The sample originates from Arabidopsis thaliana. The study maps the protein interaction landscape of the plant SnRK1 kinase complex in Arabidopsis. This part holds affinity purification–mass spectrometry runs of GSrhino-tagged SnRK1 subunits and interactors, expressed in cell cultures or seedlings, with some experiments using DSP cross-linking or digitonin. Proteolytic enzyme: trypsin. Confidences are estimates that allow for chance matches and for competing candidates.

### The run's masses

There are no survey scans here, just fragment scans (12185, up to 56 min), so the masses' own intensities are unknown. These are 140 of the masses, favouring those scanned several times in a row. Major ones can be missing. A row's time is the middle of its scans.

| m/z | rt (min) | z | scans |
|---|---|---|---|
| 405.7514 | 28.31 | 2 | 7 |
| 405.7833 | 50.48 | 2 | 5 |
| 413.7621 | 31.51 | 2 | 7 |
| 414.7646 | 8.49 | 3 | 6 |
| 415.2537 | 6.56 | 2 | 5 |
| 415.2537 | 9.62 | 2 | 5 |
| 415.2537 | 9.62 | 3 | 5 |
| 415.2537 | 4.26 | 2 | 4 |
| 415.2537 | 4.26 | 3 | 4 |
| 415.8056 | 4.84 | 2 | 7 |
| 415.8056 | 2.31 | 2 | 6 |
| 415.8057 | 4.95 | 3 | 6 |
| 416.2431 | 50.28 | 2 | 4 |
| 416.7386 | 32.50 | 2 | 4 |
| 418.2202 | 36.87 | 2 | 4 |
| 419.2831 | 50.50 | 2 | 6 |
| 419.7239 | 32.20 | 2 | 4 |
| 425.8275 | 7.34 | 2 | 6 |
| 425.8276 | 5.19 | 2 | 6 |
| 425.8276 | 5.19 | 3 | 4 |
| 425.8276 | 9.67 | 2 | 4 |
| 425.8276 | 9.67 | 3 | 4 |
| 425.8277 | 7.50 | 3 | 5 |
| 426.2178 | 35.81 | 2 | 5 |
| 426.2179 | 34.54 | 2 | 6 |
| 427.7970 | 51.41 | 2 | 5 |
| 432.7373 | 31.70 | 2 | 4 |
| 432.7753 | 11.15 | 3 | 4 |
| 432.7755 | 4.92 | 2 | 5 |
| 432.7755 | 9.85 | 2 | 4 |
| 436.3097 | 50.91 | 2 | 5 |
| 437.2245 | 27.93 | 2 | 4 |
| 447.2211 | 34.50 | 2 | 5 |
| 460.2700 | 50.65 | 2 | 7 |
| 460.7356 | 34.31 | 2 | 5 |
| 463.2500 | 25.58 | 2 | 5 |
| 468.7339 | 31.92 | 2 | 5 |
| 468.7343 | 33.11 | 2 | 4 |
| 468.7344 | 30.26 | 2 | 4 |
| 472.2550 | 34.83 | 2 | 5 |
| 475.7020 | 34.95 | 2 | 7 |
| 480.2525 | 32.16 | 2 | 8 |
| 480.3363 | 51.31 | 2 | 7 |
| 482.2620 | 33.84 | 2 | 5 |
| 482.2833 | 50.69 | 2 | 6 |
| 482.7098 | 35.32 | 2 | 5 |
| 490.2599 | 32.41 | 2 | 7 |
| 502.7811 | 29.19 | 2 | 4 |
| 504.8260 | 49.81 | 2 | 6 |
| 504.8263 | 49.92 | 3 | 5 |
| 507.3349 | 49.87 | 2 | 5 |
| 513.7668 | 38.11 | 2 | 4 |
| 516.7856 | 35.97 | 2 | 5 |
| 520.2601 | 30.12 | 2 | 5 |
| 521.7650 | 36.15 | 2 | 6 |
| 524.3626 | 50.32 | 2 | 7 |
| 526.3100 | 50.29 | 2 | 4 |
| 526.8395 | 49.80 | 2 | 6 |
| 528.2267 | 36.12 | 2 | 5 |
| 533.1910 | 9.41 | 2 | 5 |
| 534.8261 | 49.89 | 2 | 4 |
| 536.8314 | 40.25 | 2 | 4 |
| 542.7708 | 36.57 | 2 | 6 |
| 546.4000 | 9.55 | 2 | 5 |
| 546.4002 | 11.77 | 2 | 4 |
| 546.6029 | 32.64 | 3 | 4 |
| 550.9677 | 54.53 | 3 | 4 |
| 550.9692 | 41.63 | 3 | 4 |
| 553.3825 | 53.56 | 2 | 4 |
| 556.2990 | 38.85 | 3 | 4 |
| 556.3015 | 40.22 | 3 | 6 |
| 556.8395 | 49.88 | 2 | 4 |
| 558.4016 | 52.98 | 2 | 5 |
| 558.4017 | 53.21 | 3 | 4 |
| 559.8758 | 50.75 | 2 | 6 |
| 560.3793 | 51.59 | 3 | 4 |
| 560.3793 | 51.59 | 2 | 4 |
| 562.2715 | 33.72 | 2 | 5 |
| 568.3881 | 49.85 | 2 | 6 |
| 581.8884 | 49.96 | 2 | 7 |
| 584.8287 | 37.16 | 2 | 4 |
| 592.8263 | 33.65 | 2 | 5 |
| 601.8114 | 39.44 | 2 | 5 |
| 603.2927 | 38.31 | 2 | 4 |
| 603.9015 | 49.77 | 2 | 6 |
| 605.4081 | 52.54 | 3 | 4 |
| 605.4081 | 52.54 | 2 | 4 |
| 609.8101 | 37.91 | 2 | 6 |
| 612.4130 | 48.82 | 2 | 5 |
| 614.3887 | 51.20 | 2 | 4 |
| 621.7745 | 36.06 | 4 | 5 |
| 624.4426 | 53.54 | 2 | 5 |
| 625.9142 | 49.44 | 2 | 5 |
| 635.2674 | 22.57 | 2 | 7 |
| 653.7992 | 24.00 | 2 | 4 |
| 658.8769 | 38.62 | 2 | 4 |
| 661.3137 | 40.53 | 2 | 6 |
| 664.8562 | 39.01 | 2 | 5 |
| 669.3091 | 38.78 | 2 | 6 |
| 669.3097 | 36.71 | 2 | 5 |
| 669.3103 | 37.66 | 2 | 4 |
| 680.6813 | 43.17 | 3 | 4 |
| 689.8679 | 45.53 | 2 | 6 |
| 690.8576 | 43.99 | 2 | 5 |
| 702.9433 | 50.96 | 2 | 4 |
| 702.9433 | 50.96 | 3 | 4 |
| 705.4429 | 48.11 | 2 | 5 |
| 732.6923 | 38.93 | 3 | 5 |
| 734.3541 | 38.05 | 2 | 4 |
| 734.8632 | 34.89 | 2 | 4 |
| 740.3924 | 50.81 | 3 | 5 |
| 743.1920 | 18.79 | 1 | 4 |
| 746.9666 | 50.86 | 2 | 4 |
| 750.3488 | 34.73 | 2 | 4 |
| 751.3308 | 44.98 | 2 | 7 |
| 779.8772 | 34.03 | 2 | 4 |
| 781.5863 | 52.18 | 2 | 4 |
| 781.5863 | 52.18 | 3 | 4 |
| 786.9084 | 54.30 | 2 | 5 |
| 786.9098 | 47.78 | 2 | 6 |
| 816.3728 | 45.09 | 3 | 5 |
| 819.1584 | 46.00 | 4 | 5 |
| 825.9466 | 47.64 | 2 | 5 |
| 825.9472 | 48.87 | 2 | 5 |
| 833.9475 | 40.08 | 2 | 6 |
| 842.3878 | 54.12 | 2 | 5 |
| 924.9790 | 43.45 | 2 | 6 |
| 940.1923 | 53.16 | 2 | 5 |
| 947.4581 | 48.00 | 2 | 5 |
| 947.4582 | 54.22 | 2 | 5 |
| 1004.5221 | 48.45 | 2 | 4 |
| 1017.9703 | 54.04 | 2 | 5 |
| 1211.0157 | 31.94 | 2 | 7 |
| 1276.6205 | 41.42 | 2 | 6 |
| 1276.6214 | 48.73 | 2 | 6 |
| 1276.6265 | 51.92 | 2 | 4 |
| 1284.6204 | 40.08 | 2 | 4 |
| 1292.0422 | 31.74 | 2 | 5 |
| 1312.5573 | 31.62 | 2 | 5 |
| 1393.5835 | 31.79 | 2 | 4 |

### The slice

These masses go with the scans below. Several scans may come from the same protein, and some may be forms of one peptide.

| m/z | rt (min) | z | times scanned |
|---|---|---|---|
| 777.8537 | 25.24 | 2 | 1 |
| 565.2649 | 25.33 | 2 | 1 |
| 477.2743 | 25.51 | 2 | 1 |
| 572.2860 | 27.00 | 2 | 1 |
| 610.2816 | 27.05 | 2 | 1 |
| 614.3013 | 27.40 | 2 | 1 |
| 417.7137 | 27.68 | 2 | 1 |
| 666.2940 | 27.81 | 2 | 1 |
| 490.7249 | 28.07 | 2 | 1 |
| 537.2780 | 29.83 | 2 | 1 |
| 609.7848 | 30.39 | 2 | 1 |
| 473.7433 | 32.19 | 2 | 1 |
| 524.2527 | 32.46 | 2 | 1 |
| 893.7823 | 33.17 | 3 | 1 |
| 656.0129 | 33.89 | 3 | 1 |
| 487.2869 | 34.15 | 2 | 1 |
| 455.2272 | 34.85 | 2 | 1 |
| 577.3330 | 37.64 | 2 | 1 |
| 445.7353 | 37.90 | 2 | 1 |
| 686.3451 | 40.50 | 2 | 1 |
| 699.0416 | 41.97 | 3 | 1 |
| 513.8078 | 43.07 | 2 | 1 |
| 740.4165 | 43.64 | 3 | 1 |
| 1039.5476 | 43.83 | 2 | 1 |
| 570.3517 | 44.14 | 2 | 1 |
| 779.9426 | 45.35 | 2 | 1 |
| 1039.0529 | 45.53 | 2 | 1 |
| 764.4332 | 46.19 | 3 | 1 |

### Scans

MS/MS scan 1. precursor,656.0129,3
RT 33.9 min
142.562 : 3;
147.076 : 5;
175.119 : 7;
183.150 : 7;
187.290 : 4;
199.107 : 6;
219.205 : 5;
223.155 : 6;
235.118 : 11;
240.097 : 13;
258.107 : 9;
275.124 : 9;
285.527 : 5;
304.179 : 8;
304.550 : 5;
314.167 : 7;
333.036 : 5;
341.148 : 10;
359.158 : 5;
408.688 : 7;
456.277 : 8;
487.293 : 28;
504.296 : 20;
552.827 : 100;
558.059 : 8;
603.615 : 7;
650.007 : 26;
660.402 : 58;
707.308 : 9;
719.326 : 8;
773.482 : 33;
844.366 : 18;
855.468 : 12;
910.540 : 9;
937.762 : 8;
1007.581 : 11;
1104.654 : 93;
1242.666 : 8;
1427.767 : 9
Possible identities:
- EQTTQHHPPHISSLVVR (99%)
Source protein: RNA-binding protein-like protein (At4g28990, F4JM55)
Fragment assignments: 175.119 [y1], 235.118 [internal-HP], 240.097 [b2-H2O], 258.107 [b2], 275.124 [internal-HH], 341.148 [b3-H2O], 359.158 [b3], 504.296 [y9++], 552.827 [y10++], 650.007 [p-H2O+++], 660.402 [y6], 707.308 [b6-H2O], 773.482 [y7], 844.366 [b7-H2O], 910.540 [y8], 1007.581 [y9], 1104.654 [y10]

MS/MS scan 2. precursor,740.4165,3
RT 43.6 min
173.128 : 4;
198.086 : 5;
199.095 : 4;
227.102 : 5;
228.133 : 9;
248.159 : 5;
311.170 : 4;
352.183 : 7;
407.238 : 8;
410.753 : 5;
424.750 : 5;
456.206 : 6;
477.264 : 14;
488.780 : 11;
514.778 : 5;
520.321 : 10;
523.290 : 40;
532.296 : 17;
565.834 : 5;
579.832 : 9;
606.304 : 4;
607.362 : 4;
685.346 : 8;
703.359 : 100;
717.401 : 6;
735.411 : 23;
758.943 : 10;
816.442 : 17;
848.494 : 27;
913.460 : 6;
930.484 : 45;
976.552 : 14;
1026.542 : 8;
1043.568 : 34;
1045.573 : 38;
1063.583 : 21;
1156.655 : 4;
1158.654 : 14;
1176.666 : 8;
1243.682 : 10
Possible identities:
- GVLHRDIKGSNLLIDDGGVLK (25%)
- GVLHRDIKGSLNLIDDGGVLK (10%)
Source protein: Probable serine/threonine-protein kinase At1g54610 (At1g54610, Q9ZVM9), if the peptide is right
Fragment assignments (first sequence): 228.133 [internal-NL], 352.183 [y7++], 407.238 [b4], 488.780 [b9++], 523.290 [b10-H2O++], 532.296 [b10++], 685.346 [y7-H2O], 703.359 [y7], 758.943 [b14++], 816.442 [y8], 976.552 [b9], 1045.573 [b10-H2O], 1063.583 [b10], 1156.655 [y11], 1243.682 [y12]

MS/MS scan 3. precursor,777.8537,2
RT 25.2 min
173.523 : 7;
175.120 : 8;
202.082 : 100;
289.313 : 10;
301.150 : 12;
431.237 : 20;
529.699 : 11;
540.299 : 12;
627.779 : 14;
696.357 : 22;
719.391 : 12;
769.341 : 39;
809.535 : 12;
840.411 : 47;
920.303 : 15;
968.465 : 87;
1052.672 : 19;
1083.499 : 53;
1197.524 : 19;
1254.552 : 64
Possible identities:
- SNVGNN(+0.98)GAGSHQQQR (98%)
Source protein: F8M12.11 protein (F8M12.11, O81618)
Fragment assignments: 175.120 [y1], 202.082 [b2], 301.150 [b3], 431.237 [y3], 627.779 [y12++], 696.357 [y5], 769.341 [p-NH3++], 840.411 [y7], 968.465 [y9], 1083.499 [y10], 1197.524 [y11], 1254.552 [y12]

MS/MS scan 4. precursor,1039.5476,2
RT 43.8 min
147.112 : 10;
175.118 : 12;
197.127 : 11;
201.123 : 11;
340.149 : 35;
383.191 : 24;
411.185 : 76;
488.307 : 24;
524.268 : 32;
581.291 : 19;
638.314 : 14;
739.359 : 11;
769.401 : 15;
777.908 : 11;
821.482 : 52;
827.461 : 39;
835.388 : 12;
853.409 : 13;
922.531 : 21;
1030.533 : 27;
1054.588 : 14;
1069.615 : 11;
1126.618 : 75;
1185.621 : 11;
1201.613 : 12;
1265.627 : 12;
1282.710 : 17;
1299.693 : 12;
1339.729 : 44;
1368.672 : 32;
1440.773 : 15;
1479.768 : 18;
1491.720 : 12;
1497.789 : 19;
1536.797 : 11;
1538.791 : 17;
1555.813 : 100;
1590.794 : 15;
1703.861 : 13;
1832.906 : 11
Possible identities:
- (-17.03)-QLDALGGTGGVGFTPHVIEVK (99%)
Source protein: AT-hook motif nuclear-localized protein 13 (AHL13, Q940I0)
Fragment assignments: 147.112 [y1], 197.127 [a2], 340.149 [b3], 383.191 [a4], 411.185 [b4], 488.307 [y4], 524.268 [b5], 581.291 [b6], 638.314 [b7], 739.359 [b8], 769.401 [y16-NH3++], 777.908 [y16++], 821.482 [y7], 835.388 [b10-H2O], 853.409 [b10], 922.531 [y8], 1030.533 [p-H2O++], 1126.618 [y10], 1282.710 [y12], 1339.729 [y13], 1440.773 [y14], 1491.720 [b16], 1497.789 [y15], 1536.797 [y16-H2O], 1590.794 [b17], 1703.861 [b18], 1832.906 [b19]

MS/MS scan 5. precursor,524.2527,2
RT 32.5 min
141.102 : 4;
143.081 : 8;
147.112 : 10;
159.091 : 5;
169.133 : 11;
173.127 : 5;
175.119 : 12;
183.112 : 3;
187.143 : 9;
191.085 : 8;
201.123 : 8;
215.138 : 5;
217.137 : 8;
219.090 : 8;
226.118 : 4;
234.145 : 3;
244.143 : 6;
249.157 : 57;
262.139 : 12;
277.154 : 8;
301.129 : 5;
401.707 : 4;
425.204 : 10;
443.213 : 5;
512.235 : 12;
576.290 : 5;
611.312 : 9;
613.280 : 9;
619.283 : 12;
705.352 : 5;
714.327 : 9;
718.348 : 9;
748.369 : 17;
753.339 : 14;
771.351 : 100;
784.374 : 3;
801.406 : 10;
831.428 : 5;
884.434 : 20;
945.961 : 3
Possible identities:
- YLGTTSYDK (99%)
Source protein: U4/U6 small nuclear ribonucleoprotein PRP4-like protein (LIS, O22212)
Fragment assignments: 147.112 [y1], 249.157 [a2], 262.139 [y2], 277.154 [b2], 425.204 [y3], 512.235 [y4], 613.280 [y5], 714.327 [y6], 753.339 [y7-H2O], 771.351 [y7], 884.434 [y8]

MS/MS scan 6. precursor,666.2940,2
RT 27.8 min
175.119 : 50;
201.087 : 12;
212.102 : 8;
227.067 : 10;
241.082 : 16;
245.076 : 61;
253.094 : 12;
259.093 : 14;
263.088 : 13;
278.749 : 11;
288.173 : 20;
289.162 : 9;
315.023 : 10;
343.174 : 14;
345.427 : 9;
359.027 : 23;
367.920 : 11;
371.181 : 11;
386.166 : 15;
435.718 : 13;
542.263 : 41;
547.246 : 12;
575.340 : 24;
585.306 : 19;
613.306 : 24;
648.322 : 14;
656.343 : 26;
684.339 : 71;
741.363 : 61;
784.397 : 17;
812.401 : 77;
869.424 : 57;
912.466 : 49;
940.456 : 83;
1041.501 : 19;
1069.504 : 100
Possible identities:
- RDAAQAAGAGAEED (99%)
Source protein: T-complex protein 1 subunit theta (CCT8, Q94K05)
Fragment assignments: 201.087 [internal-AE], 241.082 [internal-EE-H2O], 245.076 [y2-H2O], 259.093 [internal-EE], 263.088 [y2], 343.174 [b3], 371.181 [b8++], 386.166 [internal-DAAQ], 542.263 [b5], 613.306 [b6], 656.343 [a7], 684.339 [b7], 741.363 [b8], 812.401 [b9], 869.424 [b10], 912.466 [a11], 940.456 [b11], 1041.501 [a12], 1069.504 [b12]

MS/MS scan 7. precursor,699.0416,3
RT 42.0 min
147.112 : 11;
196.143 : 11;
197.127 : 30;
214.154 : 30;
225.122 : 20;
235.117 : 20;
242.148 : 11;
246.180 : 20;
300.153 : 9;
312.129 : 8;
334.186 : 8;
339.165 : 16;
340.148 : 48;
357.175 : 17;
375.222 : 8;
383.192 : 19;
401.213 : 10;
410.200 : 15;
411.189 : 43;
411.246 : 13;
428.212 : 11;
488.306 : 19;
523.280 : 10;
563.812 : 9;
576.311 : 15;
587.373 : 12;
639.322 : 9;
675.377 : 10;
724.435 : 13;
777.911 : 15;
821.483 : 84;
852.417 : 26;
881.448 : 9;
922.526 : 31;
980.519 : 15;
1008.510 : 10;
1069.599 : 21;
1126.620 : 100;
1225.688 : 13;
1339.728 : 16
Compared with scan 4, the neutral mass is about 17.02 Da heavier. Recurring here: that scan's y1, y4, y7, y8, y10, y13 and y16++. Shifted by that mass: scan 4's b3 to 357.175, b4 to 428.212.
Possible identities:
- QLDALGGTGGVGFTPHVIEVK (99%)
Source protein: AT-hook motif nuclear-localized protein 13 (AHL13, Q940I0)
Fragment assignments: 147.112 [y1], 214.154 [a2], 225.122 [b2-NH3], 235.117 [internal-PH], 242.148 [b2], 246.180 [y2], 300.153 [internal-LDA], 334.186 [internal-PHV], 339.165 [b3-H2O], 340.148 [b3-NH3], 357.175 [b3], 375.222 [y3], 410.200 [b4-H2O], 411.189 [b4-NH3], 411.246 [y7++], 428.212 [b4], 488.306 [y4], 523.280 [b5-H2O], 563.812 [y10++], 576.311 [internal-PHVIE], 587.373 [y5], 675.377 [internal-PHVIEV], 724.435 [y6], 777.911 [y16++], 821.483 [y7], 852.417 [b10-H2O], 922.526 [y8], 1008.510 [b12-H2O], 1069.599 [y9], 1126.620 [y10], 1225.688 [y11], 1339.728 [y13]

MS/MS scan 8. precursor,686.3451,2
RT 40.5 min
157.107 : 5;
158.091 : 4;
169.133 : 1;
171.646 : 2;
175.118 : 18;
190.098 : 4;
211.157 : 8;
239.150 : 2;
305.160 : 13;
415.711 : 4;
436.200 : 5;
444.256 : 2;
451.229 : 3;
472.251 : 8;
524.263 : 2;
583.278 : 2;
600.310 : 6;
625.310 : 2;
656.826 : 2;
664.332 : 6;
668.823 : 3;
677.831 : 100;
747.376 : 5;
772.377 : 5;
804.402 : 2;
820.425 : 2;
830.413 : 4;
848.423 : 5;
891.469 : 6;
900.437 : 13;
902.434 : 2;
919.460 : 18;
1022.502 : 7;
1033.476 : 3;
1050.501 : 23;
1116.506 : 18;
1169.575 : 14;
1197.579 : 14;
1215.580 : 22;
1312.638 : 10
Possible identities:
- RVSEQFTAMFR (99%)
Source protein: Tubulin beta-4 chain (TUBB4, P24636) (or a close relative)
Fragment assignments: 157.107 [y1-H2O], 158.091 [y1-NH3], 175.118 [y1], 239.150 [b2-NH3], 305.160 [y2-NH3], 415.711 [b7-H2O++], 436.200 [y3-NH3], 444.256 [a4], 451.229 [b8-H2O++], 472.251 [b4], 524.263 [y4], 583.278 [b5-NH3], 600.310 [b5], 625.310 [y5], 677.831 [p-NH3++], 747.376 [b6], 772.377 [y6], 820.425 [a7], 830.413 [b7-H2O], 848.423 [b7], 891.469 [a8], 900.437 [y7], 902.434 [b8-NH3], 919.460 [b8], 1022.502 [a9], 1033.476 [b9-NH3], 1050.501 [b9], 1116.506 [y9], 1169.575 [a10], 1197.579 [b10], 1215.580 [y10]

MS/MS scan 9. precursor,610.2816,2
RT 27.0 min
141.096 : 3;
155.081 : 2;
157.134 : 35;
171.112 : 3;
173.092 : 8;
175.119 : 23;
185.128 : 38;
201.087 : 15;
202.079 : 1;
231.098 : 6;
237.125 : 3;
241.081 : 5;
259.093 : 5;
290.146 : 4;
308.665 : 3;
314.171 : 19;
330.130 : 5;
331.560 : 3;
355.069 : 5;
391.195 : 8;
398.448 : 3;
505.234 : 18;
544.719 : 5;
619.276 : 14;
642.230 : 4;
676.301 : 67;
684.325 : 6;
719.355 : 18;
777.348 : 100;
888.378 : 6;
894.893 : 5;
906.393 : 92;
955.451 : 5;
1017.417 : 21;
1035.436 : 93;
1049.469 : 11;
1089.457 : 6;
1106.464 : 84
Possible identities:
- IAEETGNNTDR (99%)
Source protein: At3g19650 (At3g19650, Q9LJN1)
Fragment assignments: 157.134 [a2], 173.092 [internal-AE-CO], 175.119 [y1], 185.128 [b2], 201.087 [internal-AE], 231.098 [internal-ET], 241.081 [internal-EE-H2O], 259.093 [internal-EE], 290.146 [y2], 314.171 [b3], 330.130 [internal-AEE], 391.195 [y3], 505.234 [y4], 619.276 [y5], 676.301 [y6], 777.348 [y7], 888.378 [y8-H2O], 906.393 [y8], 1017.417 [y9-H2O], 1035.436 [y9], 1089.457 [y10-NH3], 1106.464 [y10]

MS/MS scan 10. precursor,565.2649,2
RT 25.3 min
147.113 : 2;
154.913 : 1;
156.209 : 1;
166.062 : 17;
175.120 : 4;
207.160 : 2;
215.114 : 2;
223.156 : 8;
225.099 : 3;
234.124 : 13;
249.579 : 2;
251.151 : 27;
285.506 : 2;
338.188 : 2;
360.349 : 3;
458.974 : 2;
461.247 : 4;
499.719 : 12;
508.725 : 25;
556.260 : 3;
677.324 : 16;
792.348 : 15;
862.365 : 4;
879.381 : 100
Possible identities:
- IHSDSEGAGTR (99%)
Source protein: DNA repair protein RAD50 (RAD50, Q9SL02)
Fragment assignments: 175.120 [y1], 223.156 [a2], 225.099 [internal-HS], 251.151 [b2], 338.188 [b3], 461.247 [y5], 499.719 [y10-H2O++], 508.725 [y10++], 556.260 [p-H2O++], 677.324 [y7], 792.348 [y8], 862.365 [y9-NH3], 879.381 [y9]

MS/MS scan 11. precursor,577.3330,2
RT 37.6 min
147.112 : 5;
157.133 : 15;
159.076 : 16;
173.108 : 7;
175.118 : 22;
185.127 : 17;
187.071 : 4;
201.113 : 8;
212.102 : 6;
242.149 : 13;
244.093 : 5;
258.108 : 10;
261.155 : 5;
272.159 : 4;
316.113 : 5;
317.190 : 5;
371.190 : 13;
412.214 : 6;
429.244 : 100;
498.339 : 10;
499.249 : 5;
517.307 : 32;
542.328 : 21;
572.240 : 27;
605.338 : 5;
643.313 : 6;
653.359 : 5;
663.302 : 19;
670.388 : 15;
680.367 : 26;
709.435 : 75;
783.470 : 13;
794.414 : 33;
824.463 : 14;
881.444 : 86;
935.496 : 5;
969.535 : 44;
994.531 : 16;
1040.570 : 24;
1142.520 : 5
Possible identities:
- IAGEIQIPANK (99%)
Source protein: Probable splicing factor 3A subunit 1 (At1g14650, Q8RXF1)
Fragment assignments: 147.112 [y1], 157.133 [a2], 185.127 [b2], 242.149 [b3], 258.108 [internal-AGE], 261.155 [y2], 371.190 [b4], 412.214 [y4-NH3], 429.244 [y4], 542.328 [y5], 653.359 [y6-NH3], 670.388 [y6], 783.470 [y7], 969.535 [y9], 1040.570 [y10]

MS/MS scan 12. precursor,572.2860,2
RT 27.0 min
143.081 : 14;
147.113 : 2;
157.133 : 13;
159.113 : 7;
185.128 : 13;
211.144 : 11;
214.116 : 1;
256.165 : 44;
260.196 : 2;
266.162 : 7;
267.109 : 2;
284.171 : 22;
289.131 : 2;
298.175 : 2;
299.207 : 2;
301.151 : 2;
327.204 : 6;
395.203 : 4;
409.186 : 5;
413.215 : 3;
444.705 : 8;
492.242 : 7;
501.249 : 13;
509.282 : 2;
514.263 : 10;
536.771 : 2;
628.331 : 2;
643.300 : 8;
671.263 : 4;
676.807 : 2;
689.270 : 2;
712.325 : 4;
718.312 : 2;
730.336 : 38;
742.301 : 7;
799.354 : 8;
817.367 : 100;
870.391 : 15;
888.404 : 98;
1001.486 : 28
Possible identities:
- AALASSETEHK (99%)
Source protein: hypothetical protein (At3g04500, A0A384L7F3)
Fragment assignments: 143.081 [b2], 147.113 [y1], 157.133 [internal-AL-CO], 185.128 [internal-AL], 256.165 [b3], 266.162 [y2-H2O], 267.109 [internal-EH], 284.171 [y2], 299.207 [a4], 327.204 [b4], 395.203 [y3-H2O], 409.186 [y7++], 413.215 [y3], 444.705 [y8++], 492.242 [y9-H2O++], 501.249 [y9++], 514.263 [y4], 536.771 [y10++], 643.300 [y5], 712.325 [y6-H2O], 730.336 [y6], 799.354 [y7-H2O], 817.367 [y7], 870.391 [y8-H2O], 888.404 [y8], 1001.486 [y9]

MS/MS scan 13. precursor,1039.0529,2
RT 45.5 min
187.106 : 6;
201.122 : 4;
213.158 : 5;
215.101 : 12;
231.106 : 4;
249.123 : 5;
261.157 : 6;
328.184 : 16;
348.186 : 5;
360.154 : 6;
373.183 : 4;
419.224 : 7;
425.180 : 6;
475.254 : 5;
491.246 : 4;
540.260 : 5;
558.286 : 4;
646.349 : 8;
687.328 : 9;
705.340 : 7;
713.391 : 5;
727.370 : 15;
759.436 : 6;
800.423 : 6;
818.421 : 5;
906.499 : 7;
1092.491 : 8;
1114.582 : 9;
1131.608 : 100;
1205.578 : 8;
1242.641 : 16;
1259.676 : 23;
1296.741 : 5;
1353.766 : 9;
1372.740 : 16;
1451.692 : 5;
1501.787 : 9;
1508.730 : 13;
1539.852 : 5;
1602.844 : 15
Possible identities:
- DVLFTELQPQFLNLASNK (99%)
Source protein: Pumilio homolog 24 (APUM24, Q9LRZ3)
Fragment assignments: 187.106 [a2], 213.158 [internal-VL], 215.101 [b2], 249.123 [internal-FT], 261.157 [y2], 328.184 [b3], 348.186 [y3], 373.183 [internal-PQF], 419.224 [y4], 475.254 [b4], 491.246 [internal-LFTE], 558.286 [b5-H2O], 646.349 [y6], 687.328 [b6-H2O], 705.340 [b6], 713.391 [internal-PQFLNL], 759.436 [y7], 800.423 [b7-H2O], 818.421 [b7], 906.499 [y8], 1114.582 [y10-NH3], 1131.608 [y10], 1242.641 [y11-NH3], 1259.676 [y11], 1372.740 [y12], 1501.787 [y13], 1602.844 [y14]

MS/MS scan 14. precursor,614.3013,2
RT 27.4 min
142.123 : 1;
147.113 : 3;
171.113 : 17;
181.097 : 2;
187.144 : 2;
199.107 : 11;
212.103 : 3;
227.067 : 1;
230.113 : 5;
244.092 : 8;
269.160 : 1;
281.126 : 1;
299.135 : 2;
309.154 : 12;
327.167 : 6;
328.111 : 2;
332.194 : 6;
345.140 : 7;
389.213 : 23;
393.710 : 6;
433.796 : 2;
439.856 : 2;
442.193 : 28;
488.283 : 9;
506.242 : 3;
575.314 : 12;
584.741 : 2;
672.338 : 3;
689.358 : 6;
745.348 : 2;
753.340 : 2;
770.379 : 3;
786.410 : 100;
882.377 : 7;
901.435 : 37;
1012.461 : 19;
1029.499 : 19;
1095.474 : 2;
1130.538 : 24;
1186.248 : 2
Possible identities:
- PTQDPNSVGGGAK (99%)
Source protein: 26S proteasome non-ATPase regulatory subunit 2 homolog A (RPN1A, Q9SIV2)
Fragment assignments: 147.113 [y1], 171.113 [a2], 181.097 [b2-H2O], 199.107 [b2], 212.103 [internal-PN], 230.113 [internal-TQ], 244.092 [internal-QD], 281.126 [internal-PNS-H2O], 299.135 [internal-PNS], 309.154 [b3-H2O], 327.167 [b3], 332.194 [y4], 345.140 [internal-TQD], 389.213 [y5], 393.710 [y9++], 442.193 [b4], 488.283 [y6], 506.242 [y11-H2O++], 575.314 [y7], 672.338 [y8-NH3], 689.358 [y8], 786.410 [y9], 901.435 [y10], 1012.461 [y11-NH3], 1029.499 [y11], 1130.538 [y12]

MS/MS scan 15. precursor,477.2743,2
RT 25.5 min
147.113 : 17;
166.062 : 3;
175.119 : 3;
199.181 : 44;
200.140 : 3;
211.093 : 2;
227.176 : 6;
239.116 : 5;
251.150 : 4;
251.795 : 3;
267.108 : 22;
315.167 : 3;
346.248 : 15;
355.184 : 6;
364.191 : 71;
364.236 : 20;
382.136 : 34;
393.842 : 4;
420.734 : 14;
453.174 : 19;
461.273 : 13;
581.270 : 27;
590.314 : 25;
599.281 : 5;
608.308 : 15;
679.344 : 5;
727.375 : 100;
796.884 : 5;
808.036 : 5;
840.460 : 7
Possible identities:
- IIHEDAKK (99%)
Source protein: Eukaryotic translation initiation factor 4E-1 (EIF4E1, O23252)
Fragment assignments: 147.113 [y1], 199.181 [a2], 200.140 [internal-AK], 227.176 [b2], 239.116 [internal-HE-CO], 251.150 [internal-IH], 267.108 [internal-HE], 315.167 [internal-DAK], 346.248 [y3], 355.184 [y6-H2O++], 364.191 [y6++], 364.236 [b3], 382.136 [internal-HED], 420.734 [y7++], 453.174 [internal-HEDA], 461.273 [y4], 590.314 [y5], 608.308 [b5], 679.344 [b6], 727.375 [y6], 840.460 [y7]

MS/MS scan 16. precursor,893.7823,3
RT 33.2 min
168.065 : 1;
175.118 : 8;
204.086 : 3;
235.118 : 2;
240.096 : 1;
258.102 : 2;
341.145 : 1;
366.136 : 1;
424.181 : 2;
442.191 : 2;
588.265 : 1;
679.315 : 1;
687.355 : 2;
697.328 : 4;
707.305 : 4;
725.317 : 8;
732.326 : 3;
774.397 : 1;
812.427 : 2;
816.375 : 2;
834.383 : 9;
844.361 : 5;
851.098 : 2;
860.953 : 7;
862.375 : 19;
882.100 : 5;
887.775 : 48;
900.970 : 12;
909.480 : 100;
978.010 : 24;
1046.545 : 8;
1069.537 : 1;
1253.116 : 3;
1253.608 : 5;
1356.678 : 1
Compared with scan 1, the neutral mass is about 713.31 Da heavier. Shared peaks include that scan's y1. Shifted by that mass, divided by the ion's charge: that scan's y9++ to 860.953 (y16++ here), y10++ to 909.480 (y17++ here).
Possible identities:
- EQTTQHHPPHISSLVVRPSGSNDR (90%)
Source protein: RNA-binding protein-like protein (At4g28990, F4JM55)
Fragment assignments: 175.118 [y1], 235.118 [internal-HP], 240.096 [b2-H2O], 341.145 [b3-H2O], 442.191 [b4-H2O], 588.265 [b5], 687.355 [y13++], 697.328 [b12++], 707.305 [b6-H2O], 725.317 [b6], 732.326 [y7], 774.397 [y21+++], 812.427 [y15++], 834.383 [a7], 844.361 [b7-H2O], 860.953 [y16++], 862.375 [b7], 887.775 [p-H2O+++], 900.970 [y17-NH3++], 909.480 [y17++], 978.010 [y18++], 1046.545 [y19++], 1069.537 [y10-NH3], 1253.116 [b23++], 1253.608 [b23++ isotope], 1356.678 [y13-NH3]

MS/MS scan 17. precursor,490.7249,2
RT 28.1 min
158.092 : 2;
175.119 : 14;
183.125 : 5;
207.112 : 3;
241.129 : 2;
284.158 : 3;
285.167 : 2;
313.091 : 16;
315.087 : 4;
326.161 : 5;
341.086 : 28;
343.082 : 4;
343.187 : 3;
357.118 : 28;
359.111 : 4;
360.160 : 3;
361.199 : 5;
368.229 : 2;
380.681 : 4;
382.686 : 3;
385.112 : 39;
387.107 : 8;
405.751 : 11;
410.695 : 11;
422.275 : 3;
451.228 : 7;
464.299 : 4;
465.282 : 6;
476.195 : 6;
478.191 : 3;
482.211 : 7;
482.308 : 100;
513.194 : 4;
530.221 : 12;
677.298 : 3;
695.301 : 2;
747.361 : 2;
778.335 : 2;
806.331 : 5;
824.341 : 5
Possible identities:
- REEDFER (99%)
Source protein: DEAD-box ATP-dependent RNA helicase 13 (RH13, Q93Y39)
Fragment assignments: 158.092 [y1-NH3], 175.119 [y1], 451.228 [y3], 482.211 [p-NH3++], 513.194 [b4-NH3], 530.221 [b4], 695.301 [y5], 778.335 [a6], 806.331 [b6], 824.341 [y6]

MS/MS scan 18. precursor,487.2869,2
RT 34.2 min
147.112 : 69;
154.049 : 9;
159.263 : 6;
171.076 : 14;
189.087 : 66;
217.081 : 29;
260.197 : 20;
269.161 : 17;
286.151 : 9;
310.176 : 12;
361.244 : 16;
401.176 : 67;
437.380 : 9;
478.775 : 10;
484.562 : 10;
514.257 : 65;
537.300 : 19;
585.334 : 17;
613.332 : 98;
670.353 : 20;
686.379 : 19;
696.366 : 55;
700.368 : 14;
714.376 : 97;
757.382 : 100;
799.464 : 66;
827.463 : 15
Possible identities:
- REDLVTLK (99%)
Source protein: DNA-directed RNA polymerases II and IV subunit 5A (NRPB5A, O81098)
Fragment assignments: 147.112 [y1], 260.197 [y2], 286.151 [b2], 361.244 [y3], 401.176 [b3], 478.775 [p-NH3++], 514.257 [b4], 585.334 [a5], 613.332 [b5], 686.379 [a6], 696.366 [b6-H2O], 714.376 [b6], 799.464 [y7-H2O], 827.463 [b7]

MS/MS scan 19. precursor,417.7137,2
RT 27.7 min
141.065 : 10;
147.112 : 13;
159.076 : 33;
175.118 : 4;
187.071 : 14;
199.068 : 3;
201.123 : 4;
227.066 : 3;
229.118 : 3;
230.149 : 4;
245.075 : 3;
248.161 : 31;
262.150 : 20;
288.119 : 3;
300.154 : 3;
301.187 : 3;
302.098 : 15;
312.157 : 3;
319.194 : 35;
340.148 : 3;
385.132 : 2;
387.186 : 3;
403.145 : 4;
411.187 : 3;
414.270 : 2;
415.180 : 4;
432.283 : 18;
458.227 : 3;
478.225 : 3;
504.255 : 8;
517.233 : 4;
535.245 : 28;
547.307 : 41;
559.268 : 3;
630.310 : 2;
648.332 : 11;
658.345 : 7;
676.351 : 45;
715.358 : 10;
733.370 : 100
Possible identities:
- TGEDIATK (99%)
Source protein: AT-hook motif nuclear-localized protein 13 (AHL13, Q940I0)
Fragment assignments: 141.065 [b2-H2O], 147.112 [y1], 159.076 [b2], 187.071 [internal-GE], 201.123 [internal-DI-CO], 227.066 [internal-ED-H2O], 229.118 [internal-DI], 230.149 [y2-H2O], 245.075 [internal-ED], 248.161 [y2], 288.119 [b3], 300.154 [internal-DIA], 301.187 [y3-H2O], 302.098 [internal-GED], 319.194 [y3], 385.132 [b4-H2O], 403.145 [b4], 414.270 [y4-H2O], 415.180 [internal-GEDI], 432.283 [y4], 547.307 [y5], 658.345 [y6-H2O], 676.351 [y6], 715.358 [y7-H2O], 733.370 [y7]

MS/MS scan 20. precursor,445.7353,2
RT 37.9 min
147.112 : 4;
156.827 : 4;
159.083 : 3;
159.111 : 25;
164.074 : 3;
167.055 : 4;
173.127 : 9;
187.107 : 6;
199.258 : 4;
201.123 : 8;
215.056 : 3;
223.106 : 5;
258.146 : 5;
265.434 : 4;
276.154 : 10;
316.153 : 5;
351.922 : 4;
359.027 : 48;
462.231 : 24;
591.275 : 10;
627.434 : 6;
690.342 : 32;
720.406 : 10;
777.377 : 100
Possible identities:
- ISVEWEK (99%)
Fragment assignments: 147.112 [y1], 159.111 [internal-SV-CO], 173.127 [a2], 187.107 [internal-SV], 201.123 [b2], 258.146 [y2-H2O], 276.154 [y2], 462.231 [y3], 591.275 [y4], 690.342 [y5], 777.377 [y6]

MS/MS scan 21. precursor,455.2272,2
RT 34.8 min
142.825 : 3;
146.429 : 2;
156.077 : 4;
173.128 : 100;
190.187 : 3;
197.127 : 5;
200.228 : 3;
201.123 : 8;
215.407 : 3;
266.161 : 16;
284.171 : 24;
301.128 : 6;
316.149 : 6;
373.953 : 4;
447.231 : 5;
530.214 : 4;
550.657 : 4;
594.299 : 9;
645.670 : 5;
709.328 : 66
Possible identities: not identified

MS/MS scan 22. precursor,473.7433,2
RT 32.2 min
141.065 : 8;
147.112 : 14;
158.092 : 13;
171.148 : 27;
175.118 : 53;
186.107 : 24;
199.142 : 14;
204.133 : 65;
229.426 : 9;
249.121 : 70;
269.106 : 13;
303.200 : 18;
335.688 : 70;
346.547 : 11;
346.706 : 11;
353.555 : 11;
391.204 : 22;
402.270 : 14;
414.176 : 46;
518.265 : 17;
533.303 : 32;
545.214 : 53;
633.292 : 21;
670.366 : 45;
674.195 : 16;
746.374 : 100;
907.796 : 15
Possible identities:
- FEHMVVGK (99%)
Source protein: H/ACA ribonucleoprotein complex non-core subunit NAF1 (AT9943_LOCUS229, A0A7G2DTZ7)
Fragment assignments: 147.112 [y1], 171.148 [internal-VV-CO], 199.142 [internal-VV], 204.133 [y2], 249.121 [a2], 269.106 [internal-HM], 303.200 [y3], 335.688 [y6++], 391.204 [y7-H2O++], 402.270 [y4], 414.176 [b3], 533.303 [y5], 545.214 [b4], 670.366 [y6]

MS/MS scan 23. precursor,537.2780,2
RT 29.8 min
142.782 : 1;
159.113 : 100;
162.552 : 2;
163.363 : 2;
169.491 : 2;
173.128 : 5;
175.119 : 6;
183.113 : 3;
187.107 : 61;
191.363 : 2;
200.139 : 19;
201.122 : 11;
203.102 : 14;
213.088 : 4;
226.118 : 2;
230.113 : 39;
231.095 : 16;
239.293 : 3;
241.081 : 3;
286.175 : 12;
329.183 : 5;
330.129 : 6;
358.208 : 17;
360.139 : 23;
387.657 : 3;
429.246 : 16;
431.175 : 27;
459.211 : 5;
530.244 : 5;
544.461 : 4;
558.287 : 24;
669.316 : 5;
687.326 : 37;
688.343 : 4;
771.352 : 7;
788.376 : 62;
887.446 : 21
Possible identities:
- SVVTEEAKPN (99%)
Source protein: Eukaryotic translation initiation factor 4E-1 (EIF4E1, O23252)
Fragment assignments: 159.113 [a2], 173.128 [internal-VT-CO], 183.113 [internal-VT-H2O], 187.107 [b2], 200.139 [internal-AK], 201.122 [internal-VT], 203.102 [internal-TE-CO], 213.088 [y2-NH3], 230.113 [y2], 231.095 [internal-TE], 286.175 [b3], 329.183 [internal-EAK], 330.129 [internal-EEA], 358.208 [y3], 360.139 [internal-TEE], 429.246 [y4], 431.175 [internal-TEEA], 459.211 [internal-VTEE], 558.287 [y5], 669.316 [y6-H2O], 687.326 [y6], 771.352 [y7-NH3], 788.376 [y7], 887.446 [y8]

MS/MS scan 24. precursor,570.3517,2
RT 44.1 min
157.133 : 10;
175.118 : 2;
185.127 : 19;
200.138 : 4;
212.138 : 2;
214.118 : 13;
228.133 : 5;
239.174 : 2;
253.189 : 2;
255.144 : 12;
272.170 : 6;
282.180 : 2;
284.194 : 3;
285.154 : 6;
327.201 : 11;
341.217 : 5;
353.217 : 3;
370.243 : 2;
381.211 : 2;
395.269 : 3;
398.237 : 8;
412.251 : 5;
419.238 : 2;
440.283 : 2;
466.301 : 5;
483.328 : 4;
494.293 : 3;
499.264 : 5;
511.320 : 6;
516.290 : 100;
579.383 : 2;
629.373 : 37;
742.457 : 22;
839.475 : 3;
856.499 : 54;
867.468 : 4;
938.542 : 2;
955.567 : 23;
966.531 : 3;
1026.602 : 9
Possible identities:
- LAVNLIPFPR (99%)
Source protein: Tubulin beta-4 chain (TUBB4, P24636) (or a close relative)
Fragment assignments: 157.133 [a2], 175.118 [y1], 185.127 [b2], 200.138 [internal-NL-CO], 214.118 [internal-VN], 228.133 [internal-NL], 255.144 [y2-NH3], 272.170 [y2], 284.194 [b3], 285.154 [internal-AVN], 327.201 [internal-VNL], 341.217 [internal-NLI], 370.243 [a4], 381.211 [b4-NH3], 398.237 [b4], 419.238 [y3], 440.283 [internal-VNLI], 483.328 [a5], 494.293 [b5-NH3], 499.264 [y4-NH3], 511.320 [b5], 516.290 [y4], 629.373 [y5], 742.457 [y6], 839.475 [y7-NH3], 856.499 [y7], 938.542 [y8-NH3], 955.567 [y8], 1026.602 [y9]

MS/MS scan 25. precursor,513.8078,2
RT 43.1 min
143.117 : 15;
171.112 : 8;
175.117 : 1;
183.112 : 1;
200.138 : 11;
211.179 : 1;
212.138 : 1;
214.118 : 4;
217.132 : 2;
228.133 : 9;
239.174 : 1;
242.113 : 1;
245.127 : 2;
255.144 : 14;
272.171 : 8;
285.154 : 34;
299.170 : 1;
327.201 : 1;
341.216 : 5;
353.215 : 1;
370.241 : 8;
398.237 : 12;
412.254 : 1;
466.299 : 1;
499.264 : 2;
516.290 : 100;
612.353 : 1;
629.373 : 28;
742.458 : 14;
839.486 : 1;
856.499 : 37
Against scan 24, the neutral mass is about 113.09 Da lighter. Shared peaks include that scan's y1, y2, y4, y5, y6 and y7. Moved by the same mass: that scan's b3 to 171.112 (b2 here), b4 to 285.154 (b3 here), b5 to 398.237 (b4 here).
Possible identities:
- AVNLIPFPR (99%)
Source protein: Tubulin beta-4 chain (TUBB4, P24636) (or a close relative)
Fragment assignments: 143.117 [a2], 171.112 [b2], 175.117 [y1], 200.138 [internal-NL-CO], 214.118 [internal-VN], 217.132 [internal-PF-CO], 228.133 [internal-NL], 245.127 [internal-PF], 255.144 [y2-NH3], 272.171 [y2], 285.154 [b3], 327.201 [internal-VNL], 341.216 [internal-NLI], 370.241 [a4], 398.237 [b4], 499.264 [y4-NH3], 516.290 [y4], 612.353 [y5-NH3], 629.373 [y5], 742.458 [y6], 856.499 [y7]

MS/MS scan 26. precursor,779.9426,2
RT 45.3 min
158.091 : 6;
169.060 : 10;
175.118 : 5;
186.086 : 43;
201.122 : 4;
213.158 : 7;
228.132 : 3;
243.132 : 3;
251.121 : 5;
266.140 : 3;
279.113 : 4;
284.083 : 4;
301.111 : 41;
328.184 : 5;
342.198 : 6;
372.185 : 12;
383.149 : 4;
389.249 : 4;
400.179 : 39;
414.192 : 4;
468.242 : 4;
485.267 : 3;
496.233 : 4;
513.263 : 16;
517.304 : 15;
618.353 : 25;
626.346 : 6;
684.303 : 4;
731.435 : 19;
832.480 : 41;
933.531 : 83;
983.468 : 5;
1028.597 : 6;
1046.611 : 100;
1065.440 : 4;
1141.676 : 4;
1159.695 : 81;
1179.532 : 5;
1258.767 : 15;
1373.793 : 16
Possible identities:
- NADVILTTLTGALTR (99%)
Source protein: DNA helicase (C24_LOCUS7248, A0A5S9WWT1)
Fragment assignments: 158.091 [a2], 169.060 [b2-NH3], 175.118 [y1], 186.086 [b2], 213.158 [internal-VI], 284.083 [b3-NH3], 301.111 [b3], 328.184 [internal-DVI], 372.185 [a4], 383.149 [b4-NH3], 389.249 [y3], 400.179 [b4], 485.267 [a5], 496.233 [b5-NH3], 513.263 [b5], 517.304 [y5], 618.353 [y6], 626.346 [b6], 731.435 [y7], 832.480 [y8], 933.531 [y9], 1028.597 [y10-H2O], 1046.611 [y10], 1141.676 [y11-H2O], 1159.695 [y11], 1258.767 [y12], 1373.793 [y13]

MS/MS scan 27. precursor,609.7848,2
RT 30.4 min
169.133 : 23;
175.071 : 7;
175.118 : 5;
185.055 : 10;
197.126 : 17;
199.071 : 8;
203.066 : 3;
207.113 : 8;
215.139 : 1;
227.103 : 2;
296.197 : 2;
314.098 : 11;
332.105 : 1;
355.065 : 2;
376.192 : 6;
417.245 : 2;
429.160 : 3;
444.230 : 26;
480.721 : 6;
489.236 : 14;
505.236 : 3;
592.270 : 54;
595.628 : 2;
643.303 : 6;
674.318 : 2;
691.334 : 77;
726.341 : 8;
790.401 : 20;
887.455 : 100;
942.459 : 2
Possible identities:
- DSEPVVSENSR (99%)
Source protein: H/ACA ribonucleoprotein complex non-core subunit NAF1 (AT9943_LOCUS229, A0A7G2DTZ7)
Fragment assignments: 169.133 [internal-PV-CO], 175.071 [a2], 175.118 [y1], 185.055 [b2-H2O], 197.126 [internal-PV], 203.066 [b2], 227.103 [internal-EP], 296.197 [internal-PVV], 314.098 [b3-H2O], 332.105 [b3], 376.192 [y3], 429.160 [b4], 444.230 [y8++], 505.236 [y4], 592.270 [y5], 691.334 [y6], 790.401 [y7], 887.455 [y8]

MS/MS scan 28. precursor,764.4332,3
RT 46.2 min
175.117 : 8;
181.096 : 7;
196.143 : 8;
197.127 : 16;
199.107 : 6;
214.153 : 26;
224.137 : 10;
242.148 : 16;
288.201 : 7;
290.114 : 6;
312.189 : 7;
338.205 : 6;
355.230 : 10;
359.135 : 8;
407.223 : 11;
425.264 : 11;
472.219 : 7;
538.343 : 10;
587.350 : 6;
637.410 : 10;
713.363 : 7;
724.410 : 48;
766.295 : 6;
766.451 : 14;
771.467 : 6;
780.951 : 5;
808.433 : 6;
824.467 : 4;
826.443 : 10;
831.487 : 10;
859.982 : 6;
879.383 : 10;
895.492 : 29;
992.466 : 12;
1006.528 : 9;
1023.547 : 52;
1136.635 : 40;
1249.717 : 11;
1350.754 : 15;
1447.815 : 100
Possible identities:
- QLISMASLPTLLQEEVLHLR (99%)
Source protein: Glutathione gamma-glutamylcysteinyltransferase 1 (PCS1, Q9S7Z3)
Fragment assignments: 175.117 [y1], 181.096 [internal-PT-H2O], 199.107 [internal-PT], 214.153 [a2], 224.137 [b2-H2O], 242.148 [b2], 288.201 [y2], 290.114 [internal-SMA], 312.189 [internal-LPT], 338.205 [b3-NH3], 355.230 [b3], 425.264 [y3], 538.343 [y4], 637.410 [y5], 713.363 [b7-H2O], 724.410 [y12++], 766.451 [y6], 780.951 [y13++], 824.467 [y14++], 826.443 [b8-H2O], 859.982 [y15++], 895.492 [y7], 1006.528 [y8-NH3], 1023.547 [y8], 1136.635 [y9], 1249.717 [y10], 1350.754 [y11], 1447.815 [y12]

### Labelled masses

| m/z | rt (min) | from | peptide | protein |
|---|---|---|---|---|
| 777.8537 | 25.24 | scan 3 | SNVGNN(+0.98)GAGSHQQQR | F8M12.11 |
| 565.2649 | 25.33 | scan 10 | IHSDSEGAGTR | RAD50 |
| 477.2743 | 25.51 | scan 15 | IIHEDAKK | EIF4E1 |
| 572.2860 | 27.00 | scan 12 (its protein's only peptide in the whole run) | AALASSETEHK | hypothetical protein (A0A384L7F3) (rests on one peptide) |
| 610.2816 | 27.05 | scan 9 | IAEETGNNTDR | At3g19650 (Q9LJN1) |
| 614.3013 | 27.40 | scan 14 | PTQDPNSVGGGAK | RPN1A |
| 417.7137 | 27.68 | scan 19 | TGEDIATK | AHL13 |
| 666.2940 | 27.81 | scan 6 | RDAAQAAGAGAEED | CCT8 |
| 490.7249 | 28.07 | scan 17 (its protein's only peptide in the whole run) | REEDFER | RH13 (rests on one peptide) |
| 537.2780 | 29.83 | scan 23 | SVVTEEAKPN | EIF4E1 |
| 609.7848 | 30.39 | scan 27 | DSEPVVSENSR | H/ACA ribonucleoprotein complex non-core subunit NAF1 (A0A7G2DTZ7) |
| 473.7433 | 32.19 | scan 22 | FEHMVVGK | H/ACA ribonucleoprotein complex non-core subunit NAF1 (A0A7G2DTZ7) |
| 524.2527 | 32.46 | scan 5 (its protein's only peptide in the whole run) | YLGTTSYDK | LIS (rests on one peptide) |
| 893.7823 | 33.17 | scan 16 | EQTTQHHPPHISSLVVRPSGSNDR | RNA-binding protein-like protein (F4JM55) |
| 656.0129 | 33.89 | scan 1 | EQTTQHHPPHISSLVVR | RNA-binding protein-like protein (F4JM55) |
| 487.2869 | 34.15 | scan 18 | REDLVTLK | NRPB5A |
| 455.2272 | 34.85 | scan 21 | no label | - |
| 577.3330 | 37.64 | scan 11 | IAGEIQIPANK | At1g14650 |
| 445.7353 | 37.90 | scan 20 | ISVEWEK | - |
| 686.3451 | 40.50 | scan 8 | RVSEQFTAMFR | TUBB4 (or a close relative) |
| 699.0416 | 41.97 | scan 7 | QLDALGGTGGVGFTPHVIEVK | AHL13 |
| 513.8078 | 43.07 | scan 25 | AVNLIPFPR | TUBB4 (or a close relative) |
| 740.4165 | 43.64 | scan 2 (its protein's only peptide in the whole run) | GVLHRDIKGSNLLIDDGGVLK (only a guess) | At1g54610, if the peptide is right (rests on one peptide) |
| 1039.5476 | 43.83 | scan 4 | (-17.03)-QLDALGGTGGVGFTPHVIEVK | AHL13 |
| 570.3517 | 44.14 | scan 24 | LAVNLIPFPR | TUBB4 (or a close relative) |
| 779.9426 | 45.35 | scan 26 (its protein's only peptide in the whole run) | NADVILTTLTGALTR | DNA helicase (A0A5S9WWT1) (rests on one peptide) |
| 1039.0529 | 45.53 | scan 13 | DVLFTELQPQFLNLASNK | APUM24 |
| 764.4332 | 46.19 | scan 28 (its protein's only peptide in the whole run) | QLISMASLPTLLQEEVLHLR | PCS1 (rests on one peptide) |

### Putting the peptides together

- Scans 1 and 16: 2 peptides of RNA-binding protein-like protein (At4g28990, F4JM55). These scans cover residues 7-30 of its 395 residues.
- Scans 4, 7 and 19: 2 peptides of AT-hook motif nuclear-localized protein 13 (AHL13, Q940I0). These scans cover residues 209-237 of its 439 residues.
- Scans 8, 24 and 25: 3 peptides of Tubulin beta-4 chain (TUBB4, P24636). These scans cover residues 253-262 and 380-390 of its 444 residues. Each could also come from a close relative.
- Scans 15 and 23: 2 peptides of Eukaryotic translation initiation factor 4E-1 (EIF4E1, O23252). These scans cover residues 9-18 and 217-224 of its 235 residues.
- Scans 22 and 27: 2 peptides of H/ACA ribonucleoprotein complex non-core subunit NAF1 (AT9943_LOCUS229, A0A7G2DTZ7). These scans cover residues 151-161 and 267-274 of its 1061 residues.